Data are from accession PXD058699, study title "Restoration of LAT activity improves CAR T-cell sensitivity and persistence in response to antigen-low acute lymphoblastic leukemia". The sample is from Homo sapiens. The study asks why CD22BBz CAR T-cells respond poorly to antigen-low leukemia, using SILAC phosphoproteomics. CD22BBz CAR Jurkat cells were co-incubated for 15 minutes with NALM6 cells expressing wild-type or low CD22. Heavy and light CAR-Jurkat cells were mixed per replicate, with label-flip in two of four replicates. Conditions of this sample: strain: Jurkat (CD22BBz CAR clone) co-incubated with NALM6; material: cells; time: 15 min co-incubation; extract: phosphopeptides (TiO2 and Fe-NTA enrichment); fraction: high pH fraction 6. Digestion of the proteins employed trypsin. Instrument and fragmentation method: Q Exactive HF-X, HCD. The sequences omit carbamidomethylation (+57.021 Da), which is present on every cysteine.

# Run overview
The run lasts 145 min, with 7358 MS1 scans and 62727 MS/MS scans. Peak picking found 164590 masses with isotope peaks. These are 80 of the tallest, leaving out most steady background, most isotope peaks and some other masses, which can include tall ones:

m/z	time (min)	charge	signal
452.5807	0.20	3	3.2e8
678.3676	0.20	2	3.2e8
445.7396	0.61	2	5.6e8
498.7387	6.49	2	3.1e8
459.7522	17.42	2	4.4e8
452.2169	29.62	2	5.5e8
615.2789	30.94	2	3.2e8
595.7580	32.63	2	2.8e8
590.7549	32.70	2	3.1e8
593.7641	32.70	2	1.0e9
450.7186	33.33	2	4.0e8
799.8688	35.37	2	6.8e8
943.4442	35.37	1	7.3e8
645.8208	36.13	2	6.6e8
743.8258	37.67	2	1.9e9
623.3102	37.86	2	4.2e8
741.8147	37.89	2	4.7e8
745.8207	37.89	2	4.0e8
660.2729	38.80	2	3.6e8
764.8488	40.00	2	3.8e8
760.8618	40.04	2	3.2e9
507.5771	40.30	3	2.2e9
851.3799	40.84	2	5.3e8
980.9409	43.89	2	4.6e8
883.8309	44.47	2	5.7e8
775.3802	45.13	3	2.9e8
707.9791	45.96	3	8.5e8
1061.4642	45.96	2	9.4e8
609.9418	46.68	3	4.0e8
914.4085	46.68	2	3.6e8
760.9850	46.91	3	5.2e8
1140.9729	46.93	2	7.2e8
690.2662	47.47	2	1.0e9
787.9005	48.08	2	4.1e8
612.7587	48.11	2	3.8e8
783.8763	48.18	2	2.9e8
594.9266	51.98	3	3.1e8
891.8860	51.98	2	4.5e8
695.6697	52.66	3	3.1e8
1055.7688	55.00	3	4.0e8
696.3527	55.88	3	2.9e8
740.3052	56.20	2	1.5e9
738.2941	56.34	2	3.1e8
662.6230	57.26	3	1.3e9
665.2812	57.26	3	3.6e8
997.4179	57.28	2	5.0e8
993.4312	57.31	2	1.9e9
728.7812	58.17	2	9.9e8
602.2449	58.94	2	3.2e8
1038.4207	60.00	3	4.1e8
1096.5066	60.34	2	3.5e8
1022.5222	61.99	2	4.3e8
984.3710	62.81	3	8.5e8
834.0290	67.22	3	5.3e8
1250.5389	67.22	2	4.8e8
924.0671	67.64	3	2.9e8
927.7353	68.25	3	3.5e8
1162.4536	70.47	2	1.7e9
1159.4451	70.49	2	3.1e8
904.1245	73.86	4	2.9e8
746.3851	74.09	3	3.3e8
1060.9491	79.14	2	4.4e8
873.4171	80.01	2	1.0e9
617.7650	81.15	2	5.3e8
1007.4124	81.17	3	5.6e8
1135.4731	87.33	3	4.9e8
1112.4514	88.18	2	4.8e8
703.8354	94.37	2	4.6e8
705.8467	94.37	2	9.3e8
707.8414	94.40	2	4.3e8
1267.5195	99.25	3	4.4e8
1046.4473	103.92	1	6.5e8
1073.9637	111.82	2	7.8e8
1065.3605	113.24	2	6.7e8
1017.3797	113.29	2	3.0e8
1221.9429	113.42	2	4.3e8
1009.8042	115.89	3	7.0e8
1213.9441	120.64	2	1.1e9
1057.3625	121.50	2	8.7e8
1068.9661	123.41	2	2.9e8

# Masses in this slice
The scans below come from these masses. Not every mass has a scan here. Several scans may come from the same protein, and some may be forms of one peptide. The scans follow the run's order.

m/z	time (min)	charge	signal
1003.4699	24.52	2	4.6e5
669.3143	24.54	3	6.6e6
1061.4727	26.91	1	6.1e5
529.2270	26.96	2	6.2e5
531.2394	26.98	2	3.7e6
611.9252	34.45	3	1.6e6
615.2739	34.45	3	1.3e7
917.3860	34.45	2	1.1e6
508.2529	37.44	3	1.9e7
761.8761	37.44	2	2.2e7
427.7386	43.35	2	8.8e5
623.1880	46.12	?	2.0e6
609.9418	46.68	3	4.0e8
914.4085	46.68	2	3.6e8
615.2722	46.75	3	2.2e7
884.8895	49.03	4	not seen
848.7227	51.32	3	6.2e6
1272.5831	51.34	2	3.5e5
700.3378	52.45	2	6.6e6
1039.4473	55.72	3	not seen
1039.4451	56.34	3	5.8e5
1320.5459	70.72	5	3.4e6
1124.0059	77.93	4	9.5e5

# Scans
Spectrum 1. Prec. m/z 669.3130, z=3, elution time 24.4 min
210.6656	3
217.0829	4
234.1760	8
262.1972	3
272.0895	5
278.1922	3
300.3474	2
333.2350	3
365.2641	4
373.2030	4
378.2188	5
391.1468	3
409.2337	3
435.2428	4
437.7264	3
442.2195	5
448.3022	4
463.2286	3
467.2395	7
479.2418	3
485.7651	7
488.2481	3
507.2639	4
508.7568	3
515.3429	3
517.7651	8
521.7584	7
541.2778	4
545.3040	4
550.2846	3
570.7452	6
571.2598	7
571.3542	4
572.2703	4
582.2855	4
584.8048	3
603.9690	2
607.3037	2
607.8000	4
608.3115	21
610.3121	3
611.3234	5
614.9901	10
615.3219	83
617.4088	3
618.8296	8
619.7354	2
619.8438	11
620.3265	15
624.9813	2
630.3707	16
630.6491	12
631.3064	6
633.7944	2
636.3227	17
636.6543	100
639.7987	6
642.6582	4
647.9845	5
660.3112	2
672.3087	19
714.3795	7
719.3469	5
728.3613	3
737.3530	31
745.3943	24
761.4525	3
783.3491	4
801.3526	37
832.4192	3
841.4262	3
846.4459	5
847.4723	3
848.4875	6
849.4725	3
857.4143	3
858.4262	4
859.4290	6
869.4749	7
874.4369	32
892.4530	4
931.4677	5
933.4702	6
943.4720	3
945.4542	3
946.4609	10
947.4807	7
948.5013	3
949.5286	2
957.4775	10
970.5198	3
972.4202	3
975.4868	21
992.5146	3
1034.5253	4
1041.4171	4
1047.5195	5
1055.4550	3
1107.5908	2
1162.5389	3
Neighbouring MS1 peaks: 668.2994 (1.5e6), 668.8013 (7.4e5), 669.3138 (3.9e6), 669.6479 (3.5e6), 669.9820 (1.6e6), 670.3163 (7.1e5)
Fragment assignments: {"y3": 442.22, "y4": 571.26, "y5": 672.31, "y6": 801.35, "y7": 933.47, "y7^2+": 467.24, "y8": 1034.53, "y8^2+": 517.77, "y9^2+": 582.29, "y10^2+": 639.80, "b2": 262.20, "b3": 333.24, "b8": 972.42, "y3-64": 378.22, "y4-64": 507.26, "y5-64": 608.31, "y6-64": 737.35, "y6-18": 783.35, "y7-64": 869.47, "y7-64^2+": 435.24, "y8-64": 970.52, "y8-64^2+": 485.77, "y8-18^2+": 508.76, "y9-64^2+": 550.28, "y10-64^2+": 607.80, "b5-98": 515.34, "b6-98": 630.37, "b7-98": 745.39, "b7-98^2+": 373.20, "b8-98": 874.44, "b8-98^2+": 437.73, "b9-98": 975.49, "b9-18": 1055.46, "b9-98^2+": 488.25, "b11-98^2+": 618.83, "precursor-98^3+": 636.65, "precursor-64^3+": 647.98, "internal TK(+4)": 234.18}
Proposed peptides:
1. R(+6)VALS(ph)DDETK(+4)ETENM(ox)R(+6) 0.99
Protein: DNA polymerase delta subunit 3 (POLD3, Q15054)

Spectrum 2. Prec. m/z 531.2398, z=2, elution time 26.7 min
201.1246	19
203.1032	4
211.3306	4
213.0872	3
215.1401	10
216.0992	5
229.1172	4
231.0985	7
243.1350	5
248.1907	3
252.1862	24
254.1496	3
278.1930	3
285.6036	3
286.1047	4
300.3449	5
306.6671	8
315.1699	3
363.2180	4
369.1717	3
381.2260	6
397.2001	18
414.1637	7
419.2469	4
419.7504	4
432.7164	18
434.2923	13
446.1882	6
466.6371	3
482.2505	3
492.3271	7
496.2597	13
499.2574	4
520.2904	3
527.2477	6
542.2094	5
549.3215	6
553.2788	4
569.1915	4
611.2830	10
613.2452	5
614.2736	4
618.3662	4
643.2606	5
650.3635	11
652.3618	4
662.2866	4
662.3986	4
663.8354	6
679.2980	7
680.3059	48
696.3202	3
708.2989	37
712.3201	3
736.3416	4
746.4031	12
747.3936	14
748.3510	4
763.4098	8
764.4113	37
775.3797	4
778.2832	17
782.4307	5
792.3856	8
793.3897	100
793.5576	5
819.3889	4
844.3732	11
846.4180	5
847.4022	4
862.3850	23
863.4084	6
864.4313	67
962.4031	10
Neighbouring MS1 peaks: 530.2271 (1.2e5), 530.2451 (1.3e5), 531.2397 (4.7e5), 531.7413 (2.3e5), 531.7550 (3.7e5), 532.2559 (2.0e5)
Fragment assignments: {"y2": 252.19, "y3": 381.23, "y4": 496.26, "y5": 611.28, "y6": 778.28, "y7^2+": 446.19, "y8": 962.40, "y3-18": 363.22, "y6-98": 680.31, "y7-98": 793.39, "y7-98^2+": 397.20, "y8-98": 864.43, "y8-98^2+": 432.72, "b7-98": 712.32, "precursor-98^2+": 482.25, "internal ET-28": 203.10, "internal ET-18": 213.09, "internal ET": 231.10}
Proposed peptides:
1. VALS(ph)DDETK(+4) 0.99
Protein: DNA polymerase delta subunit 3 (POLD3, Q15054)

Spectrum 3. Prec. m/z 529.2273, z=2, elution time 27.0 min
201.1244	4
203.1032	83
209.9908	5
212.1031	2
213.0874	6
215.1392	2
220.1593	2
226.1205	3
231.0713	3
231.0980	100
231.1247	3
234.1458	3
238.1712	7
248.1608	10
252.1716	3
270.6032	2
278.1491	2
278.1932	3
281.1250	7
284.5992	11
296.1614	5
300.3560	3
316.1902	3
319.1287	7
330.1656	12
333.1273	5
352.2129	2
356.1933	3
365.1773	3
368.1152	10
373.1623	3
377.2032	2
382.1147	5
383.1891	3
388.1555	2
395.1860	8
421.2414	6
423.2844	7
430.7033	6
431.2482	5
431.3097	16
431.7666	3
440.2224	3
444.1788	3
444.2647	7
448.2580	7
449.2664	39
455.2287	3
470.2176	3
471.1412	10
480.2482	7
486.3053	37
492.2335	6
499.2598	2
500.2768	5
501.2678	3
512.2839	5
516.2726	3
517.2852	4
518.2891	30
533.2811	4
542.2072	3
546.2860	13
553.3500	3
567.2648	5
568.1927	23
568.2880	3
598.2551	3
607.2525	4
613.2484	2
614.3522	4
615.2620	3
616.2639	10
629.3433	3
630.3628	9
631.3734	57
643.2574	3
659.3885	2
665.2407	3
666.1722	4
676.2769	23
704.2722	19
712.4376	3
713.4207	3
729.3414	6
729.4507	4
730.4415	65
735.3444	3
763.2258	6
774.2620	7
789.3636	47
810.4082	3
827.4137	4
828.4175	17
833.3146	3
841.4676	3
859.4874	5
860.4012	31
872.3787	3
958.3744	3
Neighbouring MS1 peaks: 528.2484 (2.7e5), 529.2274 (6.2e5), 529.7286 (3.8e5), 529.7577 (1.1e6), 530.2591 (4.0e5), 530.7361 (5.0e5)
Relative to scan 2, this peptide measures about 4.02 Da lighter. Moved by the same mass: that scan's y2 to 248.16, y3 to 377.20, y4 to 492.23, y5 to 607.25, y6 to 774.26.
Fragment assignments: {"y2": 248.16, "y3": 377.20, "y4": 492.23, "y5": 607.25, "y6": 774.26, "y7^2+": 444.18, "y8": 958.37, "y6-98": 676.28, "y7-98": 789.36, "y7-98^2+": 395.19, "y8-98": 860.40, "y8-98^2+": 430.70}
Proposed peptides:
1. VALS(ph)DDETK 0.98
Protein: DNA polymerase delta subunit 3 (POLD3, Q15054)

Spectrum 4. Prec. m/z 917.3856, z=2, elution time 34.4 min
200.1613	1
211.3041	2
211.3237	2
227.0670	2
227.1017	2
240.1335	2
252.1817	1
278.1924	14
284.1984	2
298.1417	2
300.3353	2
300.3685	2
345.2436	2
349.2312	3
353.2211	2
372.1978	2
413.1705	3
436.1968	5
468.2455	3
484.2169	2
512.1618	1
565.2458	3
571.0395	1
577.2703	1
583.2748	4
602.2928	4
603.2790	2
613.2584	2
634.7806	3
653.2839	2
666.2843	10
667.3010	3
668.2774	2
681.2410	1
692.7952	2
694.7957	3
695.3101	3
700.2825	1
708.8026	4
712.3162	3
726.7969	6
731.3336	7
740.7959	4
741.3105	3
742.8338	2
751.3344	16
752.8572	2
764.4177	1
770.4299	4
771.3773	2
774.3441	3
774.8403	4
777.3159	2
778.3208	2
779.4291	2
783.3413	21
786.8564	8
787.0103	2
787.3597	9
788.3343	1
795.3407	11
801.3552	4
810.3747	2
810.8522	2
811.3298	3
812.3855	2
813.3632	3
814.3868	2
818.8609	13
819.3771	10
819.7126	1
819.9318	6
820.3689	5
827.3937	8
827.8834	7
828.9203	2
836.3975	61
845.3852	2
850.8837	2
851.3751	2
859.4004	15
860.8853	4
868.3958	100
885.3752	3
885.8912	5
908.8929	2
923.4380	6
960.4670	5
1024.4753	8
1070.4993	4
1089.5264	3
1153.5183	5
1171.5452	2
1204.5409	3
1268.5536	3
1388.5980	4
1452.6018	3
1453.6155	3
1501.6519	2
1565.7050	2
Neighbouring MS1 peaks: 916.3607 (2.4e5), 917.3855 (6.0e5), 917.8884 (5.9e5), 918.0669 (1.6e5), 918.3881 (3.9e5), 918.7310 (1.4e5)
Relative to scan 3, this peptide measures about 776.32 Da heavier. Moved by the same mass: that scan's y2 to 1024.48 (y8 here), y3 to 1153.52 (y9 here), y4 to 1268.55 (y10 here).
Fragment assignments: {"y3": 436.20, "y4": 565.25, "y5": 666.28, "y6": 795.34, "y7": 923.44, "y8": 1024.48, "y9": 1153.52, "y9^2+": 577.27, "y10": 1268.55, "y10^2+": 634.78, "b3": 284.20, "b6": 681.24, "y5-64": 602.29, "y6-64": 731.33, "y6-18": 777.32, "y6-17": 778.32, "y9-64": 1089.53, "y12-98": 1452.60, "y12-98^2+": 726.80, "y13-98": 1565.71, "y13-98^2+": 783.34, "y14-98^2+": 818.86, "b4-98": 353.22, "b5-98": 468.25, "b6-98": 583.27, "b7-98": 712.32, "b8-98": 813.36, "b10-98": 1070.50, "b11-98": 1171.55, "precursor-98^2+": 868.40, "precursor-17^2+": 908.89, "y12-98 iso1": 1453.62}
Proposed peptides:
1. VALS(ph)DDETKETENM(ox)R 0.99
Protein: DNA polymerase delta subunit 3 (POLD3, Q15054)

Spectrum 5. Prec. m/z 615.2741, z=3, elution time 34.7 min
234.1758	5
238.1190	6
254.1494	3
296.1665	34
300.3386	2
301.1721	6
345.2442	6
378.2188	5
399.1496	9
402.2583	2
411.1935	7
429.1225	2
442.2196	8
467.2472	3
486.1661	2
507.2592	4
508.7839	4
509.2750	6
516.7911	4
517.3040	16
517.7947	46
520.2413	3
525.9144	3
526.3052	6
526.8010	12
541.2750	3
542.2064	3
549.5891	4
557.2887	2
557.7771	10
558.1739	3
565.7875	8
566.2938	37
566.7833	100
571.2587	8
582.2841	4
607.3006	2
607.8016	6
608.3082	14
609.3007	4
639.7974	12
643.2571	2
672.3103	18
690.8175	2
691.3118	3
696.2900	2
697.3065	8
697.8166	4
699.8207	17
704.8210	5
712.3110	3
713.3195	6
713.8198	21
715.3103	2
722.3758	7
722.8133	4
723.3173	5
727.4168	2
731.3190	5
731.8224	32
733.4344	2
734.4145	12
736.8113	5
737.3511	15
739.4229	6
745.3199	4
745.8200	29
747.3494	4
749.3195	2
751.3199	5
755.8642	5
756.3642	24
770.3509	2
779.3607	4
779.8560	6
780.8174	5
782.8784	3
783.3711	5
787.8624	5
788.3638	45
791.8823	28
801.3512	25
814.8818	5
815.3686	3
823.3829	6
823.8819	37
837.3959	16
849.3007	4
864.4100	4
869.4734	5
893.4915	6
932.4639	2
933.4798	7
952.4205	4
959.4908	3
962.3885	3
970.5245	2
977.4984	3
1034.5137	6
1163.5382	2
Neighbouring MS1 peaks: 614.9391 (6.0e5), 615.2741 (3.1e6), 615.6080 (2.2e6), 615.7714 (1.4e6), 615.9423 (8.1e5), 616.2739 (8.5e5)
Compared with scan 1, the neutral mass is about 162.12 Da lighter. The peaks in common include scan 1's y4, y5, y6, y7, y7^2+, y8, y9^2+ and y10^2+.
Fragment assignments: {"y3": 442.22, "y4": 571.26, "y5": 672.31, "y6": 801.35, "y7": 933.48, "y7^2+": 467.25, "y8": 1034.51, "y9": 1163.54, "y9^2+": 582.28, "y10^2+": 639.80, "y11^2+": 697.31, "y12^2+": 780.82, "y3-64": 378.22, "y4-64": 507.26, "y5-64": 608.31, "y6-64": 737.35, "y7-64": 869.47, "y8-64": 970.52, "y10-64^2+": 607.80, "y12-98^2+": 731.82, "y13-98^2+": 788.36, "y14-98^2+": 823.88, "b7-98": 712.31}
Proposed peptides:
1. VALS(ph)DDETK(+4)ETENM(ox)R(+6) 0.99
Protein: DNA polymerase delta subunit 3 (POLD3, Q15054)

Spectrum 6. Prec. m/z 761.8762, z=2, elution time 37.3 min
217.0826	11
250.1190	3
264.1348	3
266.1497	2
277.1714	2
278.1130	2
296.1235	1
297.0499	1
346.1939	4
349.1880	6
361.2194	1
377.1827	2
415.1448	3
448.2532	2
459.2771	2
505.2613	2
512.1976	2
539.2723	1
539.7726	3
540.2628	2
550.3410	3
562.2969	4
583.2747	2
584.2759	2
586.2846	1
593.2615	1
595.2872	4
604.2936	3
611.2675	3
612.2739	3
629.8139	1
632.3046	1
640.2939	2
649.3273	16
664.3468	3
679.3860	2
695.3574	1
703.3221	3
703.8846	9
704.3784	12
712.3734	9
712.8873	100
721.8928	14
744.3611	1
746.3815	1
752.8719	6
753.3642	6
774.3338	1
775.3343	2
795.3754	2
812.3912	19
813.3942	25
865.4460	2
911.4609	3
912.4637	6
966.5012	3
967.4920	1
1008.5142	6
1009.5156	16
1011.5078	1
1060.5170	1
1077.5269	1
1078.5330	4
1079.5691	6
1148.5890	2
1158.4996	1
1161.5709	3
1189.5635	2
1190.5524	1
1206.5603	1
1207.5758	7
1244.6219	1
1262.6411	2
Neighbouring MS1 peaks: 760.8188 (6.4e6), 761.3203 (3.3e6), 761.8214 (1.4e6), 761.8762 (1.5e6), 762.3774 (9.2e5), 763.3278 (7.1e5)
Fragment assignments: {"y5": 550.34, "y6": 679.39, "y8": 865.45, "y9": 966.50, "y10": 1079.57, "b2": 277.17, "b10": 1158.50, "y11-98": 1148.59, "y12-98": 1262.64, "b3-98": 346.19, "b4-98": 459.28, "b5-18": 640.29, "b7-98": 746.38, "b10-98": 1060.52, "b12-98": 1244.62, "precursor-98^2+": 712.89, "precursor-18^2+": 752.87, "precursor-17^2+": 753.36}
Proposed peptides:
1. R(+6)NS(ph)LTGEEGQLAR(+6) 0.98
Protein: Sphingosine-1-phosphate phosphatase 1 (SGPP1, Q9BX95)

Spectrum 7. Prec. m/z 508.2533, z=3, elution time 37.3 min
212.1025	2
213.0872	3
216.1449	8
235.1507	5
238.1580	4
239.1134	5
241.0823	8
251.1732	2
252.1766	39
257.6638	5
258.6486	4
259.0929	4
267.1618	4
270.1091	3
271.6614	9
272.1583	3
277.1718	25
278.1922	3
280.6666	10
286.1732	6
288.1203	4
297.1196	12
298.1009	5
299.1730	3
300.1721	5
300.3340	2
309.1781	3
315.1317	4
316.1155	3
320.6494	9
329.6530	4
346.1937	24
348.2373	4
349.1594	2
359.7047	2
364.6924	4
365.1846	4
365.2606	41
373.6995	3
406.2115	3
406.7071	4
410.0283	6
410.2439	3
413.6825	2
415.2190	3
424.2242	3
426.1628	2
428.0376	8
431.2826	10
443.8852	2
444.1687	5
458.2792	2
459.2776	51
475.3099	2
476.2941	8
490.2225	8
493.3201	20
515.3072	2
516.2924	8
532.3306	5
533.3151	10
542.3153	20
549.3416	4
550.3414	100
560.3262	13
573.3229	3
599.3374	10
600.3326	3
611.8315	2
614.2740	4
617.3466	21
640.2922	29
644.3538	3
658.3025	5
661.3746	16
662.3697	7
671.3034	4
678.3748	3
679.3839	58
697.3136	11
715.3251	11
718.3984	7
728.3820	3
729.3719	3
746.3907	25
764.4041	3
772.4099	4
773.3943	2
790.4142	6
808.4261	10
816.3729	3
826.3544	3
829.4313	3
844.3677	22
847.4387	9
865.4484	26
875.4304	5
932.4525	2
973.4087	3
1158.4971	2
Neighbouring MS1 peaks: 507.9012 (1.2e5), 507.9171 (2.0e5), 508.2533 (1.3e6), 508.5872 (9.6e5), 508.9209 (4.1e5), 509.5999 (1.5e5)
The same neutral mass as scan 6, at another charge and at about the same time. Shared peaks include that scan's b2, b10, y5, y6 and y8.
Fragment assignments: {"y2": 252.18, "y3": 365.26, "y4": 493.32, "y5": 550.34, "y6": 679.38, "y7": 808.43, "y8": 865.45, "b2": 277.17, "b3": 444.17, "b5": 658.30, "b5^2+": 329.65, "b6": 715.33, "b7": 844.37, "b8": 973.41, "b10": 1158.50, "y2-17": 235.15, "y3-17": 348.24, "y4-18": 475.31, "y4-17": 476.29, "y5-17": 533.32, "y5-17^2+": 267.16, "y6-18": 661.37, "y7-18": 790.41, "y8-18": 847.44, "y8-18^2+": 424.22, "b3-98": 346.19, "b3-18": 426.16, "b4-98": 459.28, "b5-98": 560.33, "b5-18": 640.29, "b5-98^2+": 280.67, "b5-18^2+": 320.65, "b6-98": 617.35, "b6-18": 697.31, "b6-98^2+": 309.18, "b6-18^2+": 349.16, "b7-98": 746.39, "b7-18": 826.35, "b7-98^2+": 373.70, "b7-18^2+": 413.68, "b8-98": 875.43, "b9-98": 932.45, "a7": 816.37, "internal EE-18": 241.08, "internal EE": 259.09, "internal TGE-18": 270.11, "internal LTG": 272.16, "internal TGE": 288.12, "internal EGQ-18": 297.12, "internal GQL": 299.17, "internal EGQ": 315.13, "internal GEE": 316.12}
Proposed peptides:
1. R(+6)NS(ph)LTGEEGQLAR(+6) 0.99
Protein: Sphingosine-1-phosphate phosphatase 1 (SGPP1, Q9BX95)

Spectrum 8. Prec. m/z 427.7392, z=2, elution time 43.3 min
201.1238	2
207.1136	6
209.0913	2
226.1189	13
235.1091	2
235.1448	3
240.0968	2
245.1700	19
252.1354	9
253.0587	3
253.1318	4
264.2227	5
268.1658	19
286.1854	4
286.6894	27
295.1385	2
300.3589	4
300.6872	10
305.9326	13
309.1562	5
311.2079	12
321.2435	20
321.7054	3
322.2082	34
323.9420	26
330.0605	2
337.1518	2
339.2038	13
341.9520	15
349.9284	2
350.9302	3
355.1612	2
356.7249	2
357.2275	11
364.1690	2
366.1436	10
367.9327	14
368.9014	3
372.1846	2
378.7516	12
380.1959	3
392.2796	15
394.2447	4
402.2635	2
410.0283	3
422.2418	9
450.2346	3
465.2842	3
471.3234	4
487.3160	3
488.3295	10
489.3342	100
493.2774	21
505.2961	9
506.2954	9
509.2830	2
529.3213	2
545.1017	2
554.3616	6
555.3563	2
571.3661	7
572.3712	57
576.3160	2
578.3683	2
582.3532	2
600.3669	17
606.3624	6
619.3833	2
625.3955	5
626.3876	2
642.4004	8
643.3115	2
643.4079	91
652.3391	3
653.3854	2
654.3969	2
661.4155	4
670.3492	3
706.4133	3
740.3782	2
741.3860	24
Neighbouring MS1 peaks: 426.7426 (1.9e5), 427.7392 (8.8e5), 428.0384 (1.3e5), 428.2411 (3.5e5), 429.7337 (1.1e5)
Fragment assignments: {"y2": 264.22, "y3": 321.24, "y4": 392.28, "y5": 489.33, "y5^2+": 245.17, "y6": 670.35, "y7": 741.39, "b3": 366.14, "y6-98": 572.37, "y6-18": 652.34, "y6-98^2+": 286.69, "y7-98": 643.41, "y7-98^2+": 322.21, "b3-98": 268.17, "b6-98": 493.28, "b7-98": 606.36, "precursor-98^2+": 378.75, "internal PAG": 226.12, "internal AT(ph)": 253.06, "internal PAGL": 339.20}
Proposed peptides:
1. LAT(ph)PAGLK(+4) 0.99
Protein: DNA polymerase delta subunit 3 (POLD3, Q15054)

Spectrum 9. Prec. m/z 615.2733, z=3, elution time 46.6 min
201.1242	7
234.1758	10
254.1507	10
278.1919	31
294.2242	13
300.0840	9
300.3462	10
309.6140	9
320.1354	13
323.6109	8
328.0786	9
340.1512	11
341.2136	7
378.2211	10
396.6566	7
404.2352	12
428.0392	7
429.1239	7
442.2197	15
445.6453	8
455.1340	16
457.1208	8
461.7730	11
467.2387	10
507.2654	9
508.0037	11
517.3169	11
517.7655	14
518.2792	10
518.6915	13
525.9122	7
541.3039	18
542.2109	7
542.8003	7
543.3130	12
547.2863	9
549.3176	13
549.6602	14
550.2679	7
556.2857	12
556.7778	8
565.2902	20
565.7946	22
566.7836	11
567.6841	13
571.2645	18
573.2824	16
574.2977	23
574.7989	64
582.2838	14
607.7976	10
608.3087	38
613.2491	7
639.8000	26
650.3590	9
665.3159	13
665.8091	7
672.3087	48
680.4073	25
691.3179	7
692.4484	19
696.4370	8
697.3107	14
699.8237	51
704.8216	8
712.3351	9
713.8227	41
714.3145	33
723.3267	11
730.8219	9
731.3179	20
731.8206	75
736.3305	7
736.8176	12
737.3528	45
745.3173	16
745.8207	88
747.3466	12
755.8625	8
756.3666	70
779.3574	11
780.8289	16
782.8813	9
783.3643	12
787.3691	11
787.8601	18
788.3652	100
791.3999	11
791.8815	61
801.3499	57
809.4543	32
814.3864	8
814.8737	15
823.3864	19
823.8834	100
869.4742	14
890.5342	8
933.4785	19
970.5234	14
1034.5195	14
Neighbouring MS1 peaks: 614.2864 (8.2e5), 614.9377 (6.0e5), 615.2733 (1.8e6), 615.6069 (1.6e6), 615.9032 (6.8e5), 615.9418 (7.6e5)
Same precursor as scan 5, but 12 min later. The peaks in common include that scan's y5, y6, y7, y7^2+, y8, y9^2+, y10^2+ and y11^2+.
Fragment assignments: {"y3": 442.22, "y4": 571.26, "y5": 672.31, "y6": 801.35, "y7": 933.48, "y7^2+": 467.24, "y8": 1034.52, "y8^2+": 517.77, "y9^2+": 582.28, "y10^2+": 639.80, "y11^2+": 697.31, "y3-64": 378.22, "y4-64": 507.27, "y5-64": 608.31, "y6-64": 737.35, "y7-64": 869.47, "y8-64": 970.52, "y9-18^2+": 573.28, "y10-64^2+": 607.80, "y11-64^2+": 665.32, "y12-98^2+": 731.82, "y13-98^2+": 788.37, "y14-98^2+": 823.88}
Proposed peptides:
1. VALS(ph)DDETK(+4)ETENM(ox)R(+6) 0.99
Protein: DNA polymerase delta subunit 3 (POLD3, Q15054)

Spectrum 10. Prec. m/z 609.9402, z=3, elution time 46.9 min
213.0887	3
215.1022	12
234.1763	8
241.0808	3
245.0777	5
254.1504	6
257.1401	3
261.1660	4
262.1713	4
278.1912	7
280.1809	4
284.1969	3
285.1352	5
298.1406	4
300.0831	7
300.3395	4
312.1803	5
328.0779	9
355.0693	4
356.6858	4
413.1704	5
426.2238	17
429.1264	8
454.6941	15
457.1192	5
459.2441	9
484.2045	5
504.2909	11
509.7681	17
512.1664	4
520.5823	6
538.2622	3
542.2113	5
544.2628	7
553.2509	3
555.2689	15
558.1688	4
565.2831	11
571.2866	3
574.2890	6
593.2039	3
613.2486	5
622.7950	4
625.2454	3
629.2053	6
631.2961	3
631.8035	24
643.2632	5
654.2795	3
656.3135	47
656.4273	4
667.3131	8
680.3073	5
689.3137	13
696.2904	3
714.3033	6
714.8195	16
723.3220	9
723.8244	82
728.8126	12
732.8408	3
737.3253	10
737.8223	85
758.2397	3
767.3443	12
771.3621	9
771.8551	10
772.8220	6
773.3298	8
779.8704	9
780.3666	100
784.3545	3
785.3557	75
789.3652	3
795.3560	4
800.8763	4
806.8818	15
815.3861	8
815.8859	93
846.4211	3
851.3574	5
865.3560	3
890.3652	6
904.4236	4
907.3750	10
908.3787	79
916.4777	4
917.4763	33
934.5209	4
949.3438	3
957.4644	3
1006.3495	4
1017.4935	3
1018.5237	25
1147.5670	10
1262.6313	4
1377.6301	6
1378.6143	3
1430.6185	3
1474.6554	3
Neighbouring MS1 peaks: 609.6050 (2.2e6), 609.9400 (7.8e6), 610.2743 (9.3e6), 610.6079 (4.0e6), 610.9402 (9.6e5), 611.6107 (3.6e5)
Against scan 9, the neutral mass is about 16.00 Da lighter. Shifted by that mass: scan 9's y3 to 426.22, y4 to 555.27, y5 to 656.31, y6 to 785.36, y7 to 917.48.
Fragment assignments: {"y2": 312.18, "y3": 426.22, "y4": 555.27, "y5": 656.31, "y6": 785.36, "y7": 917.48, "y7^2+": 459.24, "y8": 1018.52, "y8^2+": 509.77, "y9": 1147.57, "y9^2+": 574.29, "y10^2+": 631.80, "y11": 1377.63, "y11^2+": 689.31, "y12^2+": 772.82, "b3": 284.20, "y6-18": 767.34, "y9-18^2+": 565.28, "y10-18^2+": 622.80, "y11-18^2+": 680.31, "y12-98^2+": 723.82, "y13-98^2+": 780.37, "y14-98^2+": 815.89, "internal TK(+4)": 234.18, "internal DE": 245.08, "internal K(+4)E": 262.17, "y12^2+ iso1": 773.33}
Proposed peptides:
1. VALS(ph)DDETK(+4)ETENMR(+6) 0.99
Protein: DNA polymerase delta subunit 3 (POLD3, Q15054)

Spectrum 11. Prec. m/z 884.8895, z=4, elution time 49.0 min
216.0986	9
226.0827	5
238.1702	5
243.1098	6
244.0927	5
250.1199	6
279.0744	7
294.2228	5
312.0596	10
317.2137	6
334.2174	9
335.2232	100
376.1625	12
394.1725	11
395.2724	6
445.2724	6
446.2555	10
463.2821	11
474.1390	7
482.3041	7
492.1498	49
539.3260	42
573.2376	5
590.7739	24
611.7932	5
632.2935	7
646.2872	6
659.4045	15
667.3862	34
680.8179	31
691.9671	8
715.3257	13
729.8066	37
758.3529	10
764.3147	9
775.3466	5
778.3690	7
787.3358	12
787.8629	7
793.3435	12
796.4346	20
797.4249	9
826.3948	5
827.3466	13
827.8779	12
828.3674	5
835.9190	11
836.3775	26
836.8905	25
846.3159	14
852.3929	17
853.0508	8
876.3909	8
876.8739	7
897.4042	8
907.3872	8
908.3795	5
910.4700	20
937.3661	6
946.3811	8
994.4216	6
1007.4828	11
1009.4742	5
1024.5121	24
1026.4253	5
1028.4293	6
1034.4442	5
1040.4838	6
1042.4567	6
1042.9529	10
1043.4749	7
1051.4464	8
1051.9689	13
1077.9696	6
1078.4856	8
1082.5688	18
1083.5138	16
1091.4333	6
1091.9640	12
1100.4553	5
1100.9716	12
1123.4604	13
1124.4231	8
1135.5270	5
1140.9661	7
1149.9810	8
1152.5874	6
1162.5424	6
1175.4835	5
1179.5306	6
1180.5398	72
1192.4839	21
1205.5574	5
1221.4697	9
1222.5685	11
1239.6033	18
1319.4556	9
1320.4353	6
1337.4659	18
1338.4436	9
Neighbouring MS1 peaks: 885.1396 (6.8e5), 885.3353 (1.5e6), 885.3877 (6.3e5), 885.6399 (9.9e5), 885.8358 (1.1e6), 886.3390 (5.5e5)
Fragment assignments: {"y2": 294.22, "y3": 395.27, "y4": 482.30, "y5": 539.33, "y6": 667.39, "y7": 796.43, "y8": 910.47, "y9": 1024.51, "y11": 1239.60, "b6": 793.34, "b7": 907.39, "b8": 994.42, "b9": 1123.46, "y9-17": 1007.48, "y11-17": 1222.57, "y11-17^2+": 611.79, "b10-98": 1192.48, "b18-17^2+": 1091.43, "b19-17^2+": 1140.97}
Proposed peptides:
1. EER(+6)EQDNSES(ph)PNGR(+6)TS(ph)PLVSQNNEQGSTLR(+6) 0.80
2. EER(+6)EQDNSES(ph)PNGR(+6)T(ph)SPLVSQNNEQGSTLR(+6) 0.10
3. EER(+6)EQDNSESPNGR(+6)T(ph)S(ph)PLVSQNNEQGSTLR(+6) 0.10
Protein: Probable JmjC domain-containing histone demethylation protein 2C (JMJD1C, Q15652)

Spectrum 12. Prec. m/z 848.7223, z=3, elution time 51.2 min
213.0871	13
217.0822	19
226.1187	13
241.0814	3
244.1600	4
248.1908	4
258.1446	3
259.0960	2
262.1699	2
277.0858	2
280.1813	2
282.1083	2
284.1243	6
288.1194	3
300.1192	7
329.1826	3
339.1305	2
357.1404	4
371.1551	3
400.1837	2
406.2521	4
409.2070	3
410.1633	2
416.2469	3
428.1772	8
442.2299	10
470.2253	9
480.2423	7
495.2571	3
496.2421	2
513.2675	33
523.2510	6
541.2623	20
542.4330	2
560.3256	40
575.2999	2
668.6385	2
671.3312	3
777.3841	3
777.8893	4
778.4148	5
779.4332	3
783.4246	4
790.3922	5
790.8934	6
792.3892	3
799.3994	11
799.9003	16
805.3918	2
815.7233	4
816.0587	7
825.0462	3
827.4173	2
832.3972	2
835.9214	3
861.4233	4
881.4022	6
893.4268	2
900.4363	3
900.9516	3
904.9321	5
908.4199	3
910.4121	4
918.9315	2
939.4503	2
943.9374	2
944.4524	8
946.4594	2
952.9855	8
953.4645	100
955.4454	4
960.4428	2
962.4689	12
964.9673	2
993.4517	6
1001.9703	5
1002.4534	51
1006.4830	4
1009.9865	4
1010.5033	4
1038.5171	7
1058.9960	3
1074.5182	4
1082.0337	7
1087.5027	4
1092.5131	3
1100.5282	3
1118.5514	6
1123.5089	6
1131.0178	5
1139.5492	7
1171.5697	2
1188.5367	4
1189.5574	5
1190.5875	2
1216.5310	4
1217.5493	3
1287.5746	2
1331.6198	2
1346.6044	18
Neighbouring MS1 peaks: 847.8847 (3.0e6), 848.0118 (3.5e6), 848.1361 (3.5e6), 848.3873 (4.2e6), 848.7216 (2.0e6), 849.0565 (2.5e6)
Fragment assignments: {"y4": 406.25, "y6": 560.33, "y9": 881.40, "y19^2+": 910.41, "y21^2+": 1002.45, "y22^2+": 1059.00, "y23^2+": 1087.50, "y24^2+": 1131.02, "y25^2+": 1188.54, "y26^3+": 825.05, "b3": 284.12, "b4": 371.16, "b5": 428.18, "b6": 541.26, "y9-98": 783.42, "y14-98": 1331.62, "y19-98^2+": 861.42, "y20-98^2+": 904.93, "y21-98^2+": 953.46, "y21-18^2+": 993.45, "y23-98^2+": 1038.52, "y24-98^2+": 1082.03, "y25-98^2+": 1139.55, "b5-18": 410.16, "b6-18": 523.25, "b21-98^2+": 943.94, "a5": 400.18, "a6": 513.27, "precursor-98^3+": 816.06, "internal PD": 213.09, "internal PGA": 226.12, "internal SGL": 258.14, "internal PDS-18": 282.11, "internal PDS": 300.12, "internal PDSG": 357.14, "internal PDSGL": 470.23}
Proposed peptides:
1. APDSGLPSGGGGR(+6)PGCAYPGS(ph)PGPGAR(+6) 0.90
Protein: F-box only protein 46 (FBXO46, Q6PJ61)

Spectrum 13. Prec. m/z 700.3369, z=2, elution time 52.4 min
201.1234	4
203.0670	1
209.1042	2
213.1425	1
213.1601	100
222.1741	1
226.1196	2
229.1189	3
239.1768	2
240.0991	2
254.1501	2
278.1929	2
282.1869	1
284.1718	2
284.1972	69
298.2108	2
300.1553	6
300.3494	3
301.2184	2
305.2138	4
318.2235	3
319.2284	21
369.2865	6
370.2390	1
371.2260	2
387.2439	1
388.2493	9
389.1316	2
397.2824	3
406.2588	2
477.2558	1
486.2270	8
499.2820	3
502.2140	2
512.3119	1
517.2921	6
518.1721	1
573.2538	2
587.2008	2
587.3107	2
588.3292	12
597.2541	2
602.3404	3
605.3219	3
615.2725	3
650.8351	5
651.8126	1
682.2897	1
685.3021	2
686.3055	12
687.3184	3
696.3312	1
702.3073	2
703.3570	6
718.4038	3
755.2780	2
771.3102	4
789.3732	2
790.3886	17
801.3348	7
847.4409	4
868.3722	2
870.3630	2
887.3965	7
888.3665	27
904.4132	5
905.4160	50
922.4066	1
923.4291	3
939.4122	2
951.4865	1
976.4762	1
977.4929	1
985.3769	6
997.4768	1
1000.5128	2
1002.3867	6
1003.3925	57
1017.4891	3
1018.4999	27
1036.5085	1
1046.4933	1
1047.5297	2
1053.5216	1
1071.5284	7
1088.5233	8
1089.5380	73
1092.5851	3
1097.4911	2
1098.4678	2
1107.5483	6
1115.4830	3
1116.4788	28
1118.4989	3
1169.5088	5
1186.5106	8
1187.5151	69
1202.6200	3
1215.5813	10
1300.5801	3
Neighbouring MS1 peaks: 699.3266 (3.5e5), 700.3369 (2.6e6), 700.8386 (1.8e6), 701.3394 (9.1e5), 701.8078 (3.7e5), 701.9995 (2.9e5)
Fragment assignments: {"y2": 222.17, "y3": 319.23, "y4": 486.23, "y5": 615.27, "y6": 686.31, "y7": 801.33, "y8": 888.37, "y9": 1003.39, "y10": 1116.48, "y11": 1187.52, "b2": 213.16, "b3": 284.20, "b4": 397.28, "b5": 512.31, "y3-18": 301.22, "y4-98": 388.25, "y5-98": 517.29, "y5-18": 597.25, "y6-98": 588.33, "y7-98": 703.36, "y8-98": 790.39, "y8-18": 870.36, "y9-98": 905.42, "y9-18": 985.38, "y10-98": 1018.50, "y10-18": 1098.47, "y11-98": 1089.54, "y11-18": 1169.51, "y12-98": 1202.62, "a4": 369.29, "internal ID-28": 201.12, "internal DS": 203.07, "internal ID": 229.12, "internal IAI": 298.21, "internal AID": 300.16, "internal DSDA": 389.13}
Proposed peptides:
1. VIAIDSDAES(ph)PAK(+4) 0.99
Protein: Retinoblastoma-like protein 1 (RBL1, P28749)

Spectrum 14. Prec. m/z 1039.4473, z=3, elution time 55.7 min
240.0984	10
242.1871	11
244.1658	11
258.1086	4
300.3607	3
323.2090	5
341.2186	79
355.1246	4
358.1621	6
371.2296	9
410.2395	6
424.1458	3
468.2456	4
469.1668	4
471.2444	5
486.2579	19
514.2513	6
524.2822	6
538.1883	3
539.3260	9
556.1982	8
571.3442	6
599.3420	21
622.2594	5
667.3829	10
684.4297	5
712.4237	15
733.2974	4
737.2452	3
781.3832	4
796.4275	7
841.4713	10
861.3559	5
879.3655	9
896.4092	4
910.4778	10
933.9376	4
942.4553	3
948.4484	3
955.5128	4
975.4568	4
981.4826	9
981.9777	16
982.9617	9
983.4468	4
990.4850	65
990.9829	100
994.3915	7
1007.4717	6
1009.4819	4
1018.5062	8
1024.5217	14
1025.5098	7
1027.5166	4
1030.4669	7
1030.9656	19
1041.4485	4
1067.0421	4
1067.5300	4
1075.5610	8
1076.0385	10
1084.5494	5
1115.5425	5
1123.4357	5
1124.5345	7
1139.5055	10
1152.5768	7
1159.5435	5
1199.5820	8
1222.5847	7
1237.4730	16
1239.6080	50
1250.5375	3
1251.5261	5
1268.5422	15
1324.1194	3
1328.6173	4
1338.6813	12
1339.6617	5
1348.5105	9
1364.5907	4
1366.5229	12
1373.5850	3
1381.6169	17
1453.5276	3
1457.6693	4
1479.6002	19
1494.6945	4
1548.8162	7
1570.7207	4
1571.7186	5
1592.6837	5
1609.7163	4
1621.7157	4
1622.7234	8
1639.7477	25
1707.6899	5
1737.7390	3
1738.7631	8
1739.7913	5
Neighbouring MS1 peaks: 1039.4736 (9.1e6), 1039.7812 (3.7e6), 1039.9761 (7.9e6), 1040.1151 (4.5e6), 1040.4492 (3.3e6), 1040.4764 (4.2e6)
Fragment assignments: {"y5": 539.33, "y6": 667.38, "y7": 796.43, "y8": 910.48, "y9": 1024.52, "y10": 1152.58, "y11": 1239.61, "y12": 1338.68, "y14": 1548.82, "y18^2+": 1018.51, "b2": 258.11, "y11-17": 1222.58, "y17-17^2+": 981.48, "y20-17^2+": 1115.54, "b2-18": 240.10, "b3-18": 355.12, "b4-18": 469.17, "b5-18": 556.20, "y17-17^2+ iso1": 981.98}
Proposed peptides:
1. EQDNSES(ph)PNGR(+6)TS(ph)PLVSQNNEQGSTLR(+6) 0.55
2. EQDNS(ph)ESPNGR(+6)TS(ph)PLVSQNNEQGSTLR(+6) 0.25
Protein: Probable JmjC domain-containing histone demethylation protein 2C (JMJD1C, Q15652), if the peptide is right

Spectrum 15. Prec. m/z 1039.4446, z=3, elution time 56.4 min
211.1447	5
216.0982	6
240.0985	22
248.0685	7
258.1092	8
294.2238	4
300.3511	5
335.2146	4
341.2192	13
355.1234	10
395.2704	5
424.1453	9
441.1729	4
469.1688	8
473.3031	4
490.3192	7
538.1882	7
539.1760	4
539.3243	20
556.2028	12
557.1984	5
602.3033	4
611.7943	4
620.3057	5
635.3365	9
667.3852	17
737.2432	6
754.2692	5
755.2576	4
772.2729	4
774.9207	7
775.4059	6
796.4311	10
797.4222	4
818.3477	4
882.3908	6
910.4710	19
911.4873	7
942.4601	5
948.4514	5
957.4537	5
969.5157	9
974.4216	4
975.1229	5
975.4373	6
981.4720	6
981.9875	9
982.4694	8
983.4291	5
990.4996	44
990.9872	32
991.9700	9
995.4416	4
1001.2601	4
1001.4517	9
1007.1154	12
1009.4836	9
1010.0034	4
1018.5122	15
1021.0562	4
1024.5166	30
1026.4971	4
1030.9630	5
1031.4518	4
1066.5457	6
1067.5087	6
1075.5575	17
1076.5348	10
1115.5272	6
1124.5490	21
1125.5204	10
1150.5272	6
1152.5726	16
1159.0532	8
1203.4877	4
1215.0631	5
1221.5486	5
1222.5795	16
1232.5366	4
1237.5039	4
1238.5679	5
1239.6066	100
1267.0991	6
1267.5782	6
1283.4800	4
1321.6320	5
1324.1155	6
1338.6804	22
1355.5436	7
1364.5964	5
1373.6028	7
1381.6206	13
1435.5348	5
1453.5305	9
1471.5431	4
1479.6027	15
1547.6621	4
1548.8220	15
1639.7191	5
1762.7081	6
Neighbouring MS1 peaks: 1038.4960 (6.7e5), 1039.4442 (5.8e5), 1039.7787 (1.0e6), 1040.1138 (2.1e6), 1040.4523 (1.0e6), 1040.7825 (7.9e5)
Fragment assignments: {"y2": 294.22, "y3": 395.27, "y5": 539.32, "y6": 667.39, "y7": 796.43, "y8": 910.47, "y9": 1024.52, "y10": 1152.57, "y11": 1239.61, "y11^2+": 620.31, "y12": 1338.68, "y14": 1548.82, "y18^2+": 1018.51, "b2": 258.11, "y11-17": 1222.58, "y11-17^2+": 611.79, "y17-17^2+": 981.47, "y18-98^2+": 969.52, "y18-17^2+": 1010.00, "y20-17^2+": 1115.53, "b2-18": 240.10, "b3-18": 355.12, "b4-18": 469.17, "b5-18": 556.20, "b7-98": 772.27, "b11-17": 1283.48, "internal PL": 211.14, "internal SQ": 216.10}
Proposed peptides:
1. EQDNSES(ph)PNGR(+6)TS(ph)PLVSQNNEQGSTLR(+6) 0.65
2. EQDNS(ph)ESPNGR(+6)TS(ph)PLVSQNNEQGSTLR(+6) 0.15
3. EQDNSES(ph)PNGR(+6)T(ph)SPLVSQNNEQGSTLR(+6) 0.05
Protein: Probable JmjC domain-containing histone demethylation protein 2C (JMJD1C, Q15652)

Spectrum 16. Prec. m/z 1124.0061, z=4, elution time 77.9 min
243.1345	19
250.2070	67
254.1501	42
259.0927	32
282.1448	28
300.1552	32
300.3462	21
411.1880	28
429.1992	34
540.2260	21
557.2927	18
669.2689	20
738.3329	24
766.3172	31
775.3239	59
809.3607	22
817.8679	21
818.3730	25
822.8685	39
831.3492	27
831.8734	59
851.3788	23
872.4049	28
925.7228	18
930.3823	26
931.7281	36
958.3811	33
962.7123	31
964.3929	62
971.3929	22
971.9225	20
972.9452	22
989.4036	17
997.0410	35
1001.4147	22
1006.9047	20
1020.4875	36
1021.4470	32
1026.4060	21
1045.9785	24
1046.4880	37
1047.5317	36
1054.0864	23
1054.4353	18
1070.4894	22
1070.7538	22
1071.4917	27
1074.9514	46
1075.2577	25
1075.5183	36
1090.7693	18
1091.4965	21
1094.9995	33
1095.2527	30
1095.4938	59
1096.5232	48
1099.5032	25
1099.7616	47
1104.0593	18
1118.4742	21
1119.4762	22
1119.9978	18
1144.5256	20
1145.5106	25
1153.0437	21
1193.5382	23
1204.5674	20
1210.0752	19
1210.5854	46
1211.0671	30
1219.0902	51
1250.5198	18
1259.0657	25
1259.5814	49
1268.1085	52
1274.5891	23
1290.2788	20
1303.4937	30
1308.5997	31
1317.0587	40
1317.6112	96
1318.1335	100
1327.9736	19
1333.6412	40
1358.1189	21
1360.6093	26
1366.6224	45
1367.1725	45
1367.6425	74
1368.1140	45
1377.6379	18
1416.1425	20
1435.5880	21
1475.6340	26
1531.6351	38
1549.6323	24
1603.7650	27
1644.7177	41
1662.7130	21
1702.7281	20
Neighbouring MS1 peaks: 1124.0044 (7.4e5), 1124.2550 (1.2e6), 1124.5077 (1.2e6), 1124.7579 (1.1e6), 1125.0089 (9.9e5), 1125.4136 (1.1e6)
Fragment assignments: {"y2": 250.21, "y9": 1118.47, "y19^2+": 1145.51, "y22^2+": 1317.06, "y23^2+": 1366.62, "y24^2+": 1416.14, "b3": 300.16, "b4": 429.20, "b8": 930.38, "b11": 1303.49, "b12": 1435.59, "b13": 1549.63, "b13^2+": 775.32, "b14": 1662.71, "b14^2+": 831.87, "b18^2+": 1045.98, "b20^2+": 1153.04, "y7-98": 831.35, "y9-98": 1020.49, "y11-98": 1250.52, "y13-98": 1475.63, "y13-98^2+": 738.33, "y15-98^2+": 851.38, "y17-18^2+": 1021.45, "y19-98^2+": 1096.52, "y20-17^2+": 1193.54, "y21-98^2+": 1210.59, "y23-98^2+": 1317.61, "y24-98^2+": 1367.17, "b3-18": 282.14, "b4-18": 411.19, "b5-18": 540.23, "b6-18": 669.27, "b13-18": 1531.64, "b13-18^2+": 766.32, "b14-18": 1644.72, "b14-18^2+": 822.87, "b15-18^2+": 872.40, "b20-17^2+": 1144.53, "precursor-98^4+": 1099.50, "internal IE": 243.13, "internal EE": 259.09, "b18^2+ iso1": 1046.49, "precursor-98^4+ iso1": 1099.76, "y9 iso1": 1119.48}
Proposed peptides:
1. EGIEEEDQEEDK(+4)NIVVDDITEQK(+4)PEPQDDGK(+4)S(ph)TES(ph)DVK(+4) 0.50
2. EGIEEEDQEEDK(+4)NIVVDDITEQK(+4)PEPQDDGK(+4)ST(ph)ES(ph)DVK(+4) 0.25
3. EGIEEEDQEEDK(+4)NIVVDDITEQK(+4)PEPQDDGK(+4)S(ph)T(ph)ESDVK(+4) 0.20
Protein: Ribosomal biogenesis protein LAS1L (LAS1L, Q9Y4W2)

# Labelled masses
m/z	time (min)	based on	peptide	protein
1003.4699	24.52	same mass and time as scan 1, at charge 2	R(+6)VALS(ph)DDETK(+4)ETENM(ox)R(+6)	POLD3
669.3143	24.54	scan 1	R(+6)VALS(ph)DDETK(+4)ETENM(ox)R(+6)	POLD3
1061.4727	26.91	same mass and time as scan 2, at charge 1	VALS(ph)DDETK(+4)	POLD3
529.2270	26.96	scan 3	VALS(ph)DDETK	POLD3
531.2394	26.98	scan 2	VALS(ph)DDETK(+4)	POLD3
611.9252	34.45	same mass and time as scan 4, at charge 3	VALS(ph)DDETKETENM(ox)R	POLD3
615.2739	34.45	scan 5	VALS(ph)DDETK(+4)ETENM(ox)R(+6)	POLD3
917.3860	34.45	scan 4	VALS(ph)DDETKETENM(ox)R	POLD3
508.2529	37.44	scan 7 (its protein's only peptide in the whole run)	R(+6)NS(ph)LTGEEGQLAR(+6)	SGPP1 (rests on one peptide)
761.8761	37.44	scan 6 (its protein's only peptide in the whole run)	R(+6)NS(ph)LTGEEGQLAR(+6)	SGPP1 (rests on one peptide)
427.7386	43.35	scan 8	LAT(ph)PAGLK(+4)	POLD3
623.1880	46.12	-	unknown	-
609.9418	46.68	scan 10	VALS(ph)DDETK(+4)ETENMR(+6)	POLD3
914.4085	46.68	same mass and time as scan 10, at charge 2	VALS(ph)DDETK(+4)ETENMR(+6)	POLD3
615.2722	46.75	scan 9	VALS(ph)DDETK(+4)ETENM(ox)R(+6)	POLD3
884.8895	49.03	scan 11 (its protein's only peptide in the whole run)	EER(+6)EQDNSES(ph)PNGR(+6)TS(ph)PLVSQNNEQGSTLR(+6) (site uncertain)	JMJD1C (rests on one peptide)
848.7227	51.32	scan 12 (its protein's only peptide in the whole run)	APDSGLPSGGGGR(+6)PGCAYPGS(ph)PGPGAR(+6)	FBXO46 (rests on one peptide)
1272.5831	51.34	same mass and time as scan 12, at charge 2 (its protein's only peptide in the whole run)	APDSGLPSGGGGR(+6)PGCAYPGS(ph)PGPGAR(+6)	FBXO46 (rests on one peptide)
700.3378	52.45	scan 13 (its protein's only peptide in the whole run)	VIAIDSDAES(ph)PAK(+4)	RBL1 (rests on one peptide)
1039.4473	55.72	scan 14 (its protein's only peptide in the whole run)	EQDNSES(ph)PNGR(+6)TS(ph)PLVSQNNEQGSTLR(+6) (uncertain)	JMJD1C, if the peptide is right (rests on one peptide)
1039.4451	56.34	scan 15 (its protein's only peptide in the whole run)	EQDNSES(ph)PNGR(+6)TS(ph)PLVSQNNEQGSTLR(+6) (site uncertain)	JMJD1C (rests on one peptide)
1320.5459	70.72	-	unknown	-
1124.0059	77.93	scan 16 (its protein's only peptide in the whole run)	EGIEEEDQEEDK(+4)NIVVDDITEQK(+4)PEPQDDGK(+4)S(ph)TES(ph)DVK(+4) (site uncertain)	LAS1L (rests on one peptide)

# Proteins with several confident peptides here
- Scans 1, 2, 3, 4, 5, 8, 9 and 10: 4 peptides of DNA polymerase delta subunit 3 (POLD3, Q15054). These scans cover residues 275-282 and 303-318 of its 466 residues.
- Scans 11 and 15: 2 peptides of Probable JmjC domain-containing histone demethylation protein 2C (JMJD1C, Q15652). These scans cover residues 2038-2067 of its 2540 residues. Scan 14 may belong here too.